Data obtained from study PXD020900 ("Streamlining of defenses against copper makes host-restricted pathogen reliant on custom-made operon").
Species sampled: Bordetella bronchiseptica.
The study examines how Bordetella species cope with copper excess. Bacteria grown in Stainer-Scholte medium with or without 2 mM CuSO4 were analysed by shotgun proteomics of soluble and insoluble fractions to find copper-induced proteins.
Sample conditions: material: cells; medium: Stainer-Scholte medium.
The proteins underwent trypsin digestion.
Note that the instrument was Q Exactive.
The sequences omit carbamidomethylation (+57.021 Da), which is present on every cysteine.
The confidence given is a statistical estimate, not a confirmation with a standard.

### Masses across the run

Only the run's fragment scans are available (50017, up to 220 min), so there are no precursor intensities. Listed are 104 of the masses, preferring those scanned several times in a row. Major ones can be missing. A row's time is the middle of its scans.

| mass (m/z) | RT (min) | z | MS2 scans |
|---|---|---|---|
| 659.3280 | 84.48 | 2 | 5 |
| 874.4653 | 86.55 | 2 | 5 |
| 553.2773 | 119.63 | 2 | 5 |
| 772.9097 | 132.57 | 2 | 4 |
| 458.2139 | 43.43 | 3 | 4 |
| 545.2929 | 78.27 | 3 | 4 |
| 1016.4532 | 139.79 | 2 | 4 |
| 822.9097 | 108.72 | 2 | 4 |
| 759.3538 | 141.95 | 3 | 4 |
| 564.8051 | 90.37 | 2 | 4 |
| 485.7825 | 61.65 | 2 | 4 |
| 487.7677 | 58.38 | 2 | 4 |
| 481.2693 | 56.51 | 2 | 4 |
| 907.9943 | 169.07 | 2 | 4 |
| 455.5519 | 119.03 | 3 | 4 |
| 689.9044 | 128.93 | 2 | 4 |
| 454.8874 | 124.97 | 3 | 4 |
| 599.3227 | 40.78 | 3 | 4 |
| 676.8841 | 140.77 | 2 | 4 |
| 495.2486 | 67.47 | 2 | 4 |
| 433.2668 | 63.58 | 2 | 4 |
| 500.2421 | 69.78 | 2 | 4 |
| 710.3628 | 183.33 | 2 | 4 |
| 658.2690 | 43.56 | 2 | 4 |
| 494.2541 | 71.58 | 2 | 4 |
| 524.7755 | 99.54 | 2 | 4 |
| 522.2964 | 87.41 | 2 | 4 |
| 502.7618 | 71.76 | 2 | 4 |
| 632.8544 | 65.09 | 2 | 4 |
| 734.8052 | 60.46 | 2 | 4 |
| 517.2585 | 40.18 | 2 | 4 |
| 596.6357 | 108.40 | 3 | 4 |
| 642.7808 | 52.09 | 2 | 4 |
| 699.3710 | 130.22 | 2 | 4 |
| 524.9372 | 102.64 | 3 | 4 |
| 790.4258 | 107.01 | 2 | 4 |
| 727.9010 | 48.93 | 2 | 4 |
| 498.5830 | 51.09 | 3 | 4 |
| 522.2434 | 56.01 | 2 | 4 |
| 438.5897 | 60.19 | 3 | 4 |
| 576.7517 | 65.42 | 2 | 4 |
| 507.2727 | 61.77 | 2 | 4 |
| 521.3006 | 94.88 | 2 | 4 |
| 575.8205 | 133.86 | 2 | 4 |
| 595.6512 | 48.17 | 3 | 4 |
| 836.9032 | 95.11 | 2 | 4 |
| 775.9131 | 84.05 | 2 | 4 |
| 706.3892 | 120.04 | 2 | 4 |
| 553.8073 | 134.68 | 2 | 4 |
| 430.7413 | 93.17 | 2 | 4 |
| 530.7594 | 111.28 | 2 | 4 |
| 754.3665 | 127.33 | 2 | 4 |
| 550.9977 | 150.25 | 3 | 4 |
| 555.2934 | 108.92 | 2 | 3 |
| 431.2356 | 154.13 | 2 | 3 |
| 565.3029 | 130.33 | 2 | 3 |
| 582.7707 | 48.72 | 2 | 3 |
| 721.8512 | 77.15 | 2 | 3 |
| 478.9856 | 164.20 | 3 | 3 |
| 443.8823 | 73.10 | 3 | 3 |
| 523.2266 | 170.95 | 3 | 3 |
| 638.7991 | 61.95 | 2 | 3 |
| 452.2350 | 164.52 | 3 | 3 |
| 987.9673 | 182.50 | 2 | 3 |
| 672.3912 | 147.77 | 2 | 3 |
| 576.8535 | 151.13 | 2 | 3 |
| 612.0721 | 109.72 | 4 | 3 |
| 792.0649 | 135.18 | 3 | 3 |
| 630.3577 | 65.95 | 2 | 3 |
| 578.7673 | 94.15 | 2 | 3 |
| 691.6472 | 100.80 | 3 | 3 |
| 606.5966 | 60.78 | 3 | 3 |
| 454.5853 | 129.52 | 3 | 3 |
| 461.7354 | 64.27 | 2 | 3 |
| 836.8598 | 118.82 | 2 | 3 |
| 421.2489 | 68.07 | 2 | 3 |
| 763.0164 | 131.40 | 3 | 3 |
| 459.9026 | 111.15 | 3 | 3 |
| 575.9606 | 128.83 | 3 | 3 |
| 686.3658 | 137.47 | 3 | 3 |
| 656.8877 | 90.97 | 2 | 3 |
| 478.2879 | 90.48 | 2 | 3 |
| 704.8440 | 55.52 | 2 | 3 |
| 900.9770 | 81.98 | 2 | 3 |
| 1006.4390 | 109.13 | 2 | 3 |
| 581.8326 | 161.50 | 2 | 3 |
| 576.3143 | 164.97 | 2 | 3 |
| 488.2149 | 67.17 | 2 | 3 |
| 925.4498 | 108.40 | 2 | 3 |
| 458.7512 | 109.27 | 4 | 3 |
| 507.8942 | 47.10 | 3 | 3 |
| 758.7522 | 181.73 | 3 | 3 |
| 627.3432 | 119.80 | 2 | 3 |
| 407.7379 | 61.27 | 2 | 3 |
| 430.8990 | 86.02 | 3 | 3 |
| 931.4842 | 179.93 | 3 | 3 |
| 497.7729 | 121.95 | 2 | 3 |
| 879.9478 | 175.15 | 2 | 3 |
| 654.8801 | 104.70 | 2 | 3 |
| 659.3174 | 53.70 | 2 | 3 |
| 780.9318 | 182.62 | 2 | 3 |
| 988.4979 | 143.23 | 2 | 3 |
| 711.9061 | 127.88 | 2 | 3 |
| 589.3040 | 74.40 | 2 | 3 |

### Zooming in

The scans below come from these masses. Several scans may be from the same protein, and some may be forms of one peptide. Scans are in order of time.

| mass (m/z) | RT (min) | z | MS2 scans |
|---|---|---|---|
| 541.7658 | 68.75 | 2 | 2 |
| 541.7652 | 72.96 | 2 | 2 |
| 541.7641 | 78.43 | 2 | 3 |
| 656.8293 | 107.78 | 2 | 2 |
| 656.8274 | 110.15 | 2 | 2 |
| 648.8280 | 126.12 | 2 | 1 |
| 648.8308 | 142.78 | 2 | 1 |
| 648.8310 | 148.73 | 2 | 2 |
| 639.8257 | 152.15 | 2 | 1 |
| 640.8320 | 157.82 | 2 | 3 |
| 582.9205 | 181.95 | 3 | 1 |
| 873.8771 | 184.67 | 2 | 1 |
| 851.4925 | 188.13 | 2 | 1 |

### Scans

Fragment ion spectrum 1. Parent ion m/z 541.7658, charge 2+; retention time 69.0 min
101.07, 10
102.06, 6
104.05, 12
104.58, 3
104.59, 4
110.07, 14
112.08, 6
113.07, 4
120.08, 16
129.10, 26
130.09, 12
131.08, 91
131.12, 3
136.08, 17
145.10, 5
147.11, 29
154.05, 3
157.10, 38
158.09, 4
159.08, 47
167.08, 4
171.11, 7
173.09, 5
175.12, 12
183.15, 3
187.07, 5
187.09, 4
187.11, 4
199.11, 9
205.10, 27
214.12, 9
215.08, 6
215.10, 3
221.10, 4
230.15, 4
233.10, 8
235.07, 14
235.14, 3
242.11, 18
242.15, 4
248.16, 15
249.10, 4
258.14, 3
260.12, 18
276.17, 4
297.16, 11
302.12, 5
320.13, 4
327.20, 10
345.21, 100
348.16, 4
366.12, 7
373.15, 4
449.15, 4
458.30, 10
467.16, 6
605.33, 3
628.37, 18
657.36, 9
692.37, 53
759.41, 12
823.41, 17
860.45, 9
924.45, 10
Ion assignments: 147.11 y1, 248.16 y2, 345.21 y3, 458.30 y4, 605.33 y5, 692.37 y6, 823.41 y7, 924.45 y8, 159.08 b2, 260.12 b3, 129.10 y1-H2O, 130.09 y1-NH3, 230.15 y2-H2O, 327.20 y3-H2O, 628.37 y6-CH4SO, 759.41 y7-CH4SO, 860.45 y8-CH4SO, 242.11 b3-H2O, 373.15 b4-H2O, 131.08 a2, 145.10 internal-AT-CO, 171.11 internal-PT-CO, 173.09 internal-AT, 199.11 internal-PT, 205.10 internal-TM-CO, 215.08 internal-TM-H2O, 233.10 internal-TM, 235.07 internal-SM(ox), 302.12 internal-TMS-H2O, 320.13 internal-TMS, 348.16 internal-SM(ox)I, 366.12 internal-MSM(ox), 467.16 internal-TMSM(ox), 104.05 M immonium
Proposed peptides:
#1 SATMSM(ox)IPTK	very high
From: Glyceraldehyde-3-phosphate dehydrogenase (gap, A0ABR4R983)

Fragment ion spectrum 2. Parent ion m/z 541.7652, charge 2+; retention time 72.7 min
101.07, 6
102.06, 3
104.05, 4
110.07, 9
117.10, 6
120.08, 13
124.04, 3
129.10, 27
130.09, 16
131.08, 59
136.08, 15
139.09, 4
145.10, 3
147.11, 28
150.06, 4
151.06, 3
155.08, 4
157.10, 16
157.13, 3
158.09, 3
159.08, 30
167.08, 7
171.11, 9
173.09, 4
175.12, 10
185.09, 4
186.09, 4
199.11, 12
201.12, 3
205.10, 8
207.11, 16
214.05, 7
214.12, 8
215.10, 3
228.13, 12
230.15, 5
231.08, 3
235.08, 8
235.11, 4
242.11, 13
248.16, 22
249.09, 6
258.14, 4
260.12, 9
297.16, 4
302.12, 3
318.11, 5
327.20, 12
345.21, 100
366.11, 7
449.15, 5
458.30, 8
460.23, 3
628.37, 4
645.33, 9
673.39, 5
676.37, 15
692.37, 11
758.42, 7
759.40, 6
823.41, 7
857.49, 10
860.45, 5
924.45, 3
Same precursor as scan 1, but 4 min later. A modification may sit on another residue here, which would move the fragments between the two sites. The peaks in common include scan 1's b2, b3, y1, y2, y3, y4, y7 and y8.
Ion assignments: 147.11 y1, 248.16 y2, 345.21 y3, 458.30 y4, 676.37 y6, 823.41 y7, 924.45 y8, 159.08 b2, 260.12 b3, 129.10 y1-H2O, 130.09 y1-NH3, 230.15 y2-H2O, 327.20 y3-H2O, 759.40 y7-CH4SO, 860.45 y8-CH4SO, 242.11 b3-H2O, 131.08 a2, 145.10 internal-AT-CO, 155.08 internal-AT-H2O, 171.11 internal-PT-CO, 173.09 internal-AT, 199.11 internal-PT, 231.08 internal-TM(ox)-H2O, 235.08 internal-M(ox)S, 249.09 internal-TM(ox), 366.11 internal-M(ox)SM, 104.05 M immonium
Proposed peptides:
#1 SATM(ox)SMIPTK	moderate
#2 SATMSM(ox)IPTK	very low
From: Glyceraldehyde-3-phosphate dehydrogenase (gap, A0ABR4R983)

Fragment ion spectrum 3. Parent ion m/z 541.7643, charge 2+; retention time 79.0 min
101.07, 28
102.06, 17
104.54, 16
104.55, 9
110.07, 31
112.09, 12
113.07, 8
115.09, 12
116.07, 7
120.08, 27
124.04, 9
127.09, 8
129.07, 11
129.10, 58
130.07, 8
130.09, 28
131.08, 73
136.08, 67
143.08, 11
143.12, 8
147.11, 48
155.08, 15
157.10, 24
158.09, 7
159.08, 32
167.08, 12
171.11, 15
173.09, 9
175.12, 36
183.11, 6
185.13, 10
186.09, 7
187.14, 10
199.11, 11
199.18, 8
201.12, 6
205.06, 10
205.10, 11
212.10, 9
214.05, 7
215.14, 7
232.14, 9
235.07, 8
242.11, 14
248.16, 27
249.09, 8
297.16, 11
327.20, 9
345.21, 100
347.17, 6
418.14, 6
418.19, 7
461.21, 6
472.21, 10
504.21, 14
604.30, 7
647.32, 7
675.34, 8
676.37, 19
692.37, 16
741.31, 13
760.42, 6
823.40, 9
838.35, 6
Same precursor as scan 1, but 10 min later. A modification may sit on another residue here, which would move the fragments between the two sites. The peaks in common include scan 1's b2, y1, y2, y3 and y7.
Ion assignments: 147.11 y1, 248.16 y2, 345.21 y3, 676.37 y6, 823.40 y7, 159.08 b2, 129.10 y1-H2O, 130.09 y1-NH3, 327.20 y3-H2O, 242.11 b3-H2O, 131.08 a2
Proposed peptides:
#1 SATM(ox)SMIPTK	low
#2 SATMSM(ox)IPTK	low
From: Glyceraldehyde-3-phosphate dehydrogenase (gap, A0ABR4R983)

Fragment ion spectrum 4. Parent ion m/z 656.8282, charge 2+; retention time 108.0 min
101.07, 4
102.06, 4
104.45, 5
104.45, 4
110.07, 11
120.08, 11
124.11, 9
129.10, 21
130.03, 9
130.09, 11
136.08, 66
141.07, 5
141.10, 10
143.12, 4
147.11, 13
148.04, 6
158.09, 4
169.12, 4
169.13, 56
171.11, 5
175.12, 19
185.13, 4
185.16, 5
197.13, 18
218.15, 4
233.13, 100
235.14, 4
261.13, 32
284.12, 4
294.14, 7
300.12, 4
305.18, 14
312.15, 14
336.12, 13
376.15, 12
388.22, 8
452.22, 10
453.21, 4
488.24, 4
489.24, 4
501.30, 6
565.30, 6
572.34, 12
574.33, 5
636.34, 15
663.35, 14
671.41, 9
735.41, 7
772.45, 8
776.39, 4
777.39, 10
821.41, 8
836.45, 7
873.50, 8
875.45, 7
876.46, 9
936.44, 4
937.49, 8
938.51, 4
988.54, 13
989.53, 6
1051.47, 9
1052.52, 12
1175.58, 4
Ion assignments: 147.11 y1, 218.15 y2, 305.18 y3, 452.22 y4, 565.30 y5, 636.34 y6, 735.41 y7, 836.45 y8, 1052.52 y10, 261.13 b2, 376.15 b3, 129.10 y1-H2O, 130.09 y1-NH3, 388.22 y4-CH4SO, 501.30 y5-CH4SO, 572.34 y6-CH4SO, 671.41 y7-CH4SO, 873.50 y9-CH4SO, 197.13 b2-CH4SO, 312.15 b3-CH4SO, 233.13 a2
Proposed peptides:
#1 M(ox)LDTTVALM(ox)SAK	very high
From: Glyceraldehyde-3-phosphate dehydrogenase (gap, A0ABR4R983)

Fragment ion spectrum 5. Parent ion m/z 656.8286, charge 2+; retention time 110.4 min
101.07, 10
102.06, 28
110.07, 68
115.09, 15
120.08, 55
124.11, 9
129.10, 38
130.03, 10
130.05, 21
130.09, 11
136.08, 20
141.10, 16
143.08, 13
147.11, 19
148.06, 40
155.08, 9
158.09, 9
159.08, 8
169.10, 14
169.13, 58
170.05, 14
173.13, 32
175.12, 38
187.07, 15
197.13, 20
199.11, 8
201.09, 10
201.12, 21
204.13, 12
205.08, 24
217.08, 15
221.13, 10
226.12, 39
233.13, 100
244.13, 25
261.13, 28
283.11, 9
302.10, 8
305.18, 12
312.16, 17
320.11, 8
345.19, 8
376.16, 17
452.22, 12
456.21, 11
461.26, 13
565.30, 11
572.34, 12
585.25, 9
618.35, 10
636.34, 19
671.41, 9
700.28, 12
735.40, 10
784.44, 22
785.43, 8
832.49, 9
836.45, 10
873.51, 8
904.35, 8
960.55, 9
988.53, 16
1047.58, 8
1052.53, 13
Same precursor as scan 4, but 2 min later. The peaks in common include that scan's y1, y3, y4, y5, y6, y7, y8 and y10.
Ion assignments: 147.11 y1, 305.18 y3, 452.22 y4, 565.30 y5, 636.34 y6, 735.40 y7, 836.45 y8, 1052.53 y10, 261.13 b2, 376.16 b3, 129.10 y1-H2O, 130.09 y1-NH3, 201.12 y2-NH3, 572.34 y6-CH4SO, 671.41 y7-CH4SO, 873.51 y9-CH4SO, 988.53 y10-CH4SO, 197.13 b2-CH4SO, 312.16 b3-CH4SO, 233.13 a2
Proposed peptides:
#1 M(ox)LDTTVALM(ox)SAK	very high
From: Glyceraldehyde-3-phosphate dehydrogenase (gap, A0ABR4R983)

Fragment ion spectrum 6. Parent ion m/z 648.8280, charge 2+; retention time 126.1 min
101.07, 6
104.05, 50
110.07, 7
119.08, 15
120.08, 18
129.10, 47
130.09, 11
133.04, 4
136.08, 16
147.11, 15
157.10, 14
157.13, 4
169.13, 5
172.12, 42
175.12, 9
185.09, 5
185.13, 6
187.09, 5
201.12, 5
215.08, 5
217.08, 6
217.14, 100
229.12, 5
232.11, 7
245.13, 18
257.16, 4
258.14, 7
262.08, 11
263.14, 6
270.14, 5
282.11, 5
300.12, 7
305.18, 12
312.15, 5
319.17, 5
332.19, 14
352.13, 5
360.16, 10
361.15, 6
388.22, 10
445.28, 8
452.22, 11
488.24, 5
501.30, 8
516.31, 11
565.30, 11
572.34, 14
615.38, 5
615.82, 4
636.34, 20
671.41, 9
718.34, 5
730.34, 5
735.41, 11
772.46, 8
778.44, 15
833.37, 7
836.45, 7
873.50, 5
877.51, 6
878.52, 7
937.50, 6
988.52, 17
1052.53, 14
Relative to scan 4, this peptide measures about 16.00 Da lighter. Shared peaks include that scan's y1, y3, y4, y5, y6, y7, y8 and y10. Moved by the same mass: scan 4's b2 to 245.13, b3 to 360.16.
Ion assignments: 147.11 y1, 305.18 y3, 452.22 y4, 565.30 y5, 636.34 y6, 735.41 y7, 836.45 y8, 937.50 y9, 1052.53 y10, 245.13 b2, 360.16 b3, 129.10 y1-H2O, 130.09 y1-NH3, 201.12 y2-NH3, 388.22 y4-CH4SO, 501.30 y5-CH4SO, 572.34 y6-CH4SO, 671.41 y7-CH4SO, 772.46 y8-CH4SO, 873.50 y9-CH4SO, 988.52 y10-CH4SO, 217.14 a2, 104.05 M immonium
Proposed peptides:
#1 MLDTTVALM(ox)SAK	very high
From: Glyceraldehyde-3-phosphate dehydrogenase (gap, A0ABR4R983)
Likely interfering peptide: GVTCVYVAIGQK, 2+, precursor 647.84. Ions: 157.10 b2, 258.14 b3, 332.19 y3, 445.28 y4, 516.31 y5, 615.38 y6, 778.44 y7, 877.51 y8

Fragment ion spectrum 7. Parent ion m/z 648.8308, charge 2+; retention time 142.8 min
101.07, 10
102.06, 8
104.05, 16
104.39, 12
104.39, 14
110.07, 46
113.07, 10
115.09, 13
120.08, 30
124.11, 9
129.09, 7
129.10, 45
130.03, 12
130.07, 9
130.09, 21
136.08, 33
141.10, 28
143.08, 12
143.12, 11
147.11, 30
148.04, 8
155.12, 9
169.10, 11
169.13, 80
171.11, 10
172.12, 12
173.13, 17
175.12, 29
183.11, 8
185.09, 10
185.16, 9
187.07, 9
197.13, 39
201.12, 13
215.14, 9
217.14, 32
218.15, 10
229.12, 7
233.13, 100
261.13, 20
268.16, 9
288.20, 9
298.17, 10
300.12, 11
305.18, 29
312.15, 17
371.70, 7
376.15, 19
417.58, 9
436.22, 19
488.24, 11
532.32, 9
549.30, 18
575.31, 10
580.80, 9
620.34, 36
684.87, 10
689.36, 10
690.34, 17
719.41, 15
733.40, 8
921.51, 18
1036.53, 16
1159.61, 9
Against scan 4, this peptide measures about 15.99 Da lighter. Shared peaks include that scan's b2, b3, y1, y2 and y3. Shifted by that mass: that scan's y4 to 436.22, y5 to 549.30, y6 to 620.34, y7 to 719.41, y10 to 1036.53.
Ion assignments: 147.11 y1, 218.15 y2, 305.18 y3, 436.22 y4, 549.30 y5, 620.34 y6, 719.41 y7, 921.51 y9, 1036.53 y10, 575.31 y11^2+, 261.13 b2, 376.15 b3, 129.10 y1-H2O, 130.09 y1-NH3, 201.12 y2-NH3, 197.13 b2-CH4SO, 312.15 b3-CH4SO, 233.13 a2, 104.05 M immonium
Proposed peptides:
#1 M(ox)LDTTVALMSAK	very high
From: Glyceraldehyde-3-phosphate dehydrogenase (gap, A0ABR4R983)

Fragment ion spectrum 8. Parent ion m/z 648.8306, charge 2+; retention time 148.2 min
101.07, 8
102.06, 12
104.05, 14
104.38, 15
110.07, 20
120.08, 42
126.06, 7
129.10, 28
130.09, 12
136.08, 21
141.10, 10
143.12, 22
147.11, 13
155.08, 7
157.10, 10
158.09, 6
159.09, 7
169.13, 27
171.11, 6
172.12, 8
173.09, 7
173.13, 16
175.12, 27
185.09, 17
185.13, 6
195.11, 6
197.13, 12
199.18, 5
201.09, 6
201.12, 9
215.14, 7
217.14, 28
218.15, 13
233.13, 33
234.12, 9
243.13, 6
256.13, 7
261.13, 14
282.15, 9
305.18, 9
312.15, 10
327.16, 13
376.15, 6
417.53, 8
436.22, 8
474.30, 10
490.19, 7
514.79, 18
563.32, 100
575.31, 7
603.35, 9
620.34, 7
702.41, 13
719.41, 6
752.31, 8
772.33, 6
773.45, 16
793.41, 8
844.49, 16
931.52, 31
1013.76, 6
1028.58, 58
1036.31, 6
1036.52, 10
Same precursor as scan 7, but 5 min later. Recurring here: that scan's y1, y2, y3, y4, y6, y7, y10 and y11^2+.
Ion assignments: 147.11 y1, 218.15 y2, 305.18 y3, 436.22 y4, 620.34 y6, 719.41 y7, 1036.52 y10, 575.31 y11^2+, 261.13 b2, 376.15 b3, 129.10 y1-H2O, 130.09 y1-NH3, 201.12 y2-NH3, 197.13 b2-CH4SO, 312.15 b3-CH4SO, 233.13 a2, 104.05 M immonium
Proposed peptides:
#1 M(ox)LDTTVALMSAK	very high
From: Glyceraldehyde-3-phosphate dehydrogenase (gap, A0ABR4R983)
Likely interfering peptide: GLPPSAAVEIVSR, 2+, precursor 648.37. Ions: 171.11 b2, 175.12 y1, 474.30 y4, 603.35 y5, 773.45 y7, 844.49 y8, 931.52 y9, 1028.58 y10

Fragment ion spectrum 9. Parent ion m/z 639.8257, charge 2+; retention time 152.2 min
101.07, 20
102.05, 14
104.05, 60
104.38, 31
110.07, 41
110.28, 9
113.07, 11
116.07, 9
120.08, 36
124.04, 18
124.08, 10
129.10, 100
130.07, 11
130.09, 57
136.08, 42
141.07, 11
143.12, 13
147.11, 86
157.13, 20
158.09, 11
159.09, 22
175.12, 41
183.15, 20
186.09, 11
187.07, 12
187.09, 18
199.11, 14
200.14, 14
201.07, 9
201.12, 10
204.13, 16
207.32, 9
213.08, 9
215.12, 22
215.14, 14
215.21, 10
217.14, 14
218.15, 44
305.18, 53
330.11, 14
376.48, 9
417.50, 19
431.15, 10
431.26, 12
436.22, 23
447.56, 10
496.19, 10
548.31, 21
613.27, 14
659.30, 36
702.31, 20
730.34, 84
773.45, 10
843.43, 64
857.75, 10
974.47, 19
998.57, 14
Relative to scan 8, the neutral mass is about 18.01 Da lighter. Shared peaks include that scan's y1, y2, y3 and y4.
Ion assignments: 147.11 y1, 218.15 y2, 305.18 y3, 436.22 y4, 659.30 b6, 730.34 b7, 843.43 b8, 974.47 b9, 129.10 y1-H2O, 130.09 y1-NH3, 200.14 y2-H2O, 201.12 y2-NH3, 104.05 M immonium
Proposed peptides:
#1 M(ox)LD(-h2o)TTVALMSAK	moderate
#2 M(ox)LDT(-h2o)TVALMSAK	very low
#3 M(ox)LDTT(-h2o)VALMSAK	very low
From: Glyceraldehyde-3-phosphate dehydrogenase (gap, A0ABR4R983)

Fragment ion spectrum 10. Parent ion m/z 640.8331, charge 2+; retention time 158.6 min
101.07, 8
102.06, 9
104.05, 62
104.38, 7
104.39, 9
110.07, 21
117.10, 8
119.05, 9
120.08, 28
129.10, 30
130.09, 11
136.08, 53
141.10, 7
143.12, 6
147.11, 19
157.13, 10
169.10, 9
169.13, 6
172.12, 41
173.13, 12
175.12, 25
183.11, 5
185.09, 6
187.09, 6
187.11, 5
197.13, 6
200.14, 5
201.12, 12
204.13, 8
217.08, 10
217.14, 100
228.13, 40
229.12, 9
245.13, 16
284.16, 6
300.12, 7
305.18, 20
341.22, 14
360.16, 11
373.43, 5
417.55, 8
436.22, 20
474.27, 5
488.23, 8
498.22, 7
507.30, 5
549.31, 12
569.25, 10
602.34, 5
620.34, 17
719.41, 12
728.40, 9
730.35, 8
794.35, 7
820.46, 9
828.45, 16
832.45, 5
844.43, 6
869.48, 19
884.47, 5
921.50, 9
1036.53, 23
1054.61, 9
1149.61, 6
Against scan 6, the neutral mass is about 15.99 Da lighter. Shared peaks include scan 6's b2, b3, y1 and y3. Moved by the same mass: that scan's y4 to 436.22, y5 to 549.31, y6 to 620.34, y7 to 719.41, y8 to 820.46.
Ion assignments: 147.11 y1, 305.18 y3, 436.22 y4, 549.31 y5, 620.34 y6, 719.41 y7, 820.46 y8, 921.50 y9, 1036.53 y10, 1149.61 y11, 245.13 b2, 360.16 b3, 129.10 y1-H2O, 130.09 y1-NH3, 200.14 y2-H2O, 201.12 y2-NH3, 217.14 a2, 104.05 M immonium
Proposed peptides:
#1 MLDTTVALMSAK	very high
From: Glyceraldehyde-3-phosphate dehydrogenase (gap, A0ABR4R983)
Likely interfering peptide: VQILPEAAEAIK, 2+, precursor 641.37. Ions: 228.13 b2, 341.22 b3, 602.34 y6, 828.45 y8, 1054.61 y10

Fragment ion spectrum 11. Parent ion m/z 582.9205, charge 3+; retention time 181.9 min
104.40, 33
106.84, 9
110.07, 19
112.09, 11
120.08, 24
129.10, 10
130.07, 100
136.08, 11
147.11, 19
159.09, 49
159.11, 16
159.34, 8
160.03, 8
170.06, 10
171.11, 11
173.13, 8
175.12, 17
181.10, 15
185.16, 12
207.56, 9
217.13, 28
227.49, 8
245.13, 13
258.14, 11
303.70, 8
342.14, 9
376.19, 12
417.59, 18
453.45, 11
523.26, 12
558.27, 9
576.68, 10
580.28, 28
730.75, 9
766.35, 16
Ion assignments: 175.12 y1, 376.19 y3, 523.26 y4, 580.28 y5, 766.35 y6, 159.11 a2, 112.09 R-NH3 immonium, 120.08 F immonium, 136.08 Y immonium, 159.09 W immonium
Proposed peptides:
#1 VSSWYDNEWGFSNR	high
From: Glyceraldehyde-3-phosphate dehydrogenase (gap, A0ABR4R983)

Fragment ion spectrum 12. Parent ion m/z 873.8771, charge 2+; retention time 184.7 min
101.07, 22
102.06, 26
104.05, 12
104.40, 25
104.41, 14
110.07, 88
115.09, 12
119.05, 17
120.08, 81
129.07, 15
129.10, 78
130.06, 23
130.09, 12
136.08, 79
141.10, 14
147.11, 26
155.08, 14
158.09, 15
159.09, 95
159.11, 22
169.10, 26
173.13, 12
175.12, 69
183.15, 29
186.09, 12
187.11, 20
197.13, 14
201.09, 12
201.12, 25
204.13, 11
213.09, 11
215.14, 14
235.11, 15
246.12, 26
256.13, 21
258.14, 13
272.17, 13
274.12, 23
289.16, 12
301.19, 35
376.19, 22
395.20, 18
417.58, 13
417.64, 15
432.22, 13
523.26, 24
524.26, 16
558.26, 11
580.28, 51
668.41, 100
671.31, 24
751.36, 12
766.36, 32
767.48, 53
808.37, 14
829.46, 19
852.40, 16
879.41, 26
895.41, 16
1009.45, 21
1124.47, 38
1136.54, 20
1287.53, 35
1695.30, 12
The same neutral mass as scan 11, in a different charge state, but 3 min later. Recurring here: that scan's y1, y3, y4, y5 and y6.
Ion assignments: 175.12 y1, 289.16 y2, 376.19 y3, 523.26 y4, 580.28 y5, 766.36 y6, 895.41 y7, 1009.45 y8, 1124.47 y9, 1287.53 y10, 187.11 b2, 158.09 y1-NH3, 169.10 b2-H2O, 256.13 b3-H2O, 159.11 a2, 102.06 E immonium, 120.08 F immonium, 136.08 Y immonium, 159.09 W immonium
Proposed peptides:
#1 VSSWYDNEWGFSNR	very high
From: Glyceraldehyde-3-phosphate dehydrogenase (gap, A0ABR4R983)
Likely interfering peptide: RALIVDVPIEM(ox)DNGSIAHFEGYR, 3+, precursor 873.44. Ions: 395.20 y3, 668.41 b6, 671.31 y5, 767.48 b7, 808.37 y6, 879.41 y7, 1136.54 y10

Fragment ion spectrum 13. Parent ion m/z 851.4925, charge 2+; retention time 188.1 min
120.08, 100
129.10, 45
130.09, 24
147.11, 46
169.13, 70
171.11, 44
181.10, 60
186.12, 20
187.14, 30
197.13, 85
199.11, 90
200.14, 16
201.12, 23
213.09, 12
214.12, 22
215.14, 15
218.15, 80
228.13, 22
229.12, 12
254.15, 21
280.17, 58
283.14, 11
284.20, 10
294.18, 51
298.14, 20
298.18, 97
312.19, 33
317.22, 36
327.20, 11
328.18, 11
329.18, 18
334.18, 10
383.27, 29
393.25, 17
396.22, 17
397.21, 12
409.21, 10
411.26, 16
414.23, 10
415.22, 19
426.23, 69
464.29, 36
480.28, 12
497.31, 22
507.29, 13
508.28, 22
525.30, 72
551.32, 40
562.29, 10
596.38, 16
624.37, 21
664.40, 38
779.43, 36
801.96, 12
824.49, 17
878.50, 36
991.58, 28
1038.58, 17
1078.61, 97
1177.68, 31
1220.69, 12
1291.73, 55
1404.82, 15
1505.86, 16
Ion assignments: 147.11 y1, 218.15 y2, 317.22 y3, 464.29 y4, 551.32 y5, 664.40 y6, 779.43 y7, 878.50 y8, 991.58 y9, 1078.61 y10, 1177.68 y11, 1291.73 y12, 1404.82 y13, 1505.86 y14, 801.96 y15^2+, 197.13 b2, 298.18 b3, 411.26 b4, 525.30 b5, 624.37 b6, 824.49 b8, 1038.58 b10, 129.10 y1-H2O, 130.09 y1-NH3, 200.14 y2-H2O, 201.12 y2-NH3, 280.17 b3-H2O, 393.25 b4-H2O, 507.29 b5-H2O, 508.28 b5-NH3, 1220.69 b12-H2O, 169.13 a2, 383.27 a4, 497.31 a5, 596.38 a6, 171.11 internal-VA, 181.10 internal-PT-H2O, 186.12 internal-NV-CO, 187.14 internal-TI-CO, 199.11 internal-PT, 214.12 internal-NV, 215.14 internal-TI, 228.13 internal-IN, 229.12 internal-DL, 294.18 internal-PTI-H2O, 312.19 internal-PTI, 327.20 internal-INV, 328.18 internal-LVD, 329.18 internal-TIN, 334.18 internal-SFV, 414.23 internal-INVS, 415.22 internal-SLVD, 426.23 internal-PTIN, 120.08 F immonium
Proposed peptides:
#1 VPTINVSLVDLSFVAK	very high
From: Glyceraldehyde-3-phosphate dehydrogenase (gap, A0ABR4R983)

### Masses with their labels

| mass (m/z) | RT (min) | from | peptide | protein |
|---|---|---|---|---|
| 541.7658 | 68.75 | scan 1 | SATMSM(ox)IPTK | gap |
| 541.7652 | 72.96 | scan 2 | SATM(ox)SMIPTK (site uncertain) | gap |
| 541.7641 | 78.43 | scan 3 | SATM(ox)SMIPTK (site uncertain) | gap |
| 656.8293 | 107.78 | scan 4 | M(ox)LDTTVALM(ox)SAK | gap |
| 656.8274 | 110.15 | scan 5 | M(ox)LDTTVALM(ox)SAK | gap |
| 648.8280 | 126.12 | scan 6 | MLDTTVALM(ox)SAK | gap |
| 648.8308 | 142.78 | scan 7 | M(ox)LDTTVALMSAK | gap |
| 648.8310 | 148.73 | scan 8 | M(ox)LDTTVALMSAK | gap |
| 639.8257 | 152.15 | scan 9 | M(ox)LD(-h2o)TTVALMSAK (site uncertain) | gap |
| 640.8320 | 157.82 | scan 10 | MLDTTVALMSAK | gap |
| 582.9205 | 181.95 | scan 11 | VSSWYDNEWGFSNR | gap |
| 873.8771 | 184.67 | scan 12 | VSSWYDNEWGFSNR | gap |
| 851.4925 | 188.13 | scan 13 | VPTINVSLVDLSFVAK | gap |

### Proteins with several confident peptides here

- Scans 1, 2, 3, 4, 5, 6, 7, 8, 9, 10, 11, 12 and 13: 4 peptides of Glyceraldehyde-3-phosphate dehydrogenase (gap, A0ABR4R983). These scans cover residues 203-212, 237-252 and 311-336 of its 336 residues.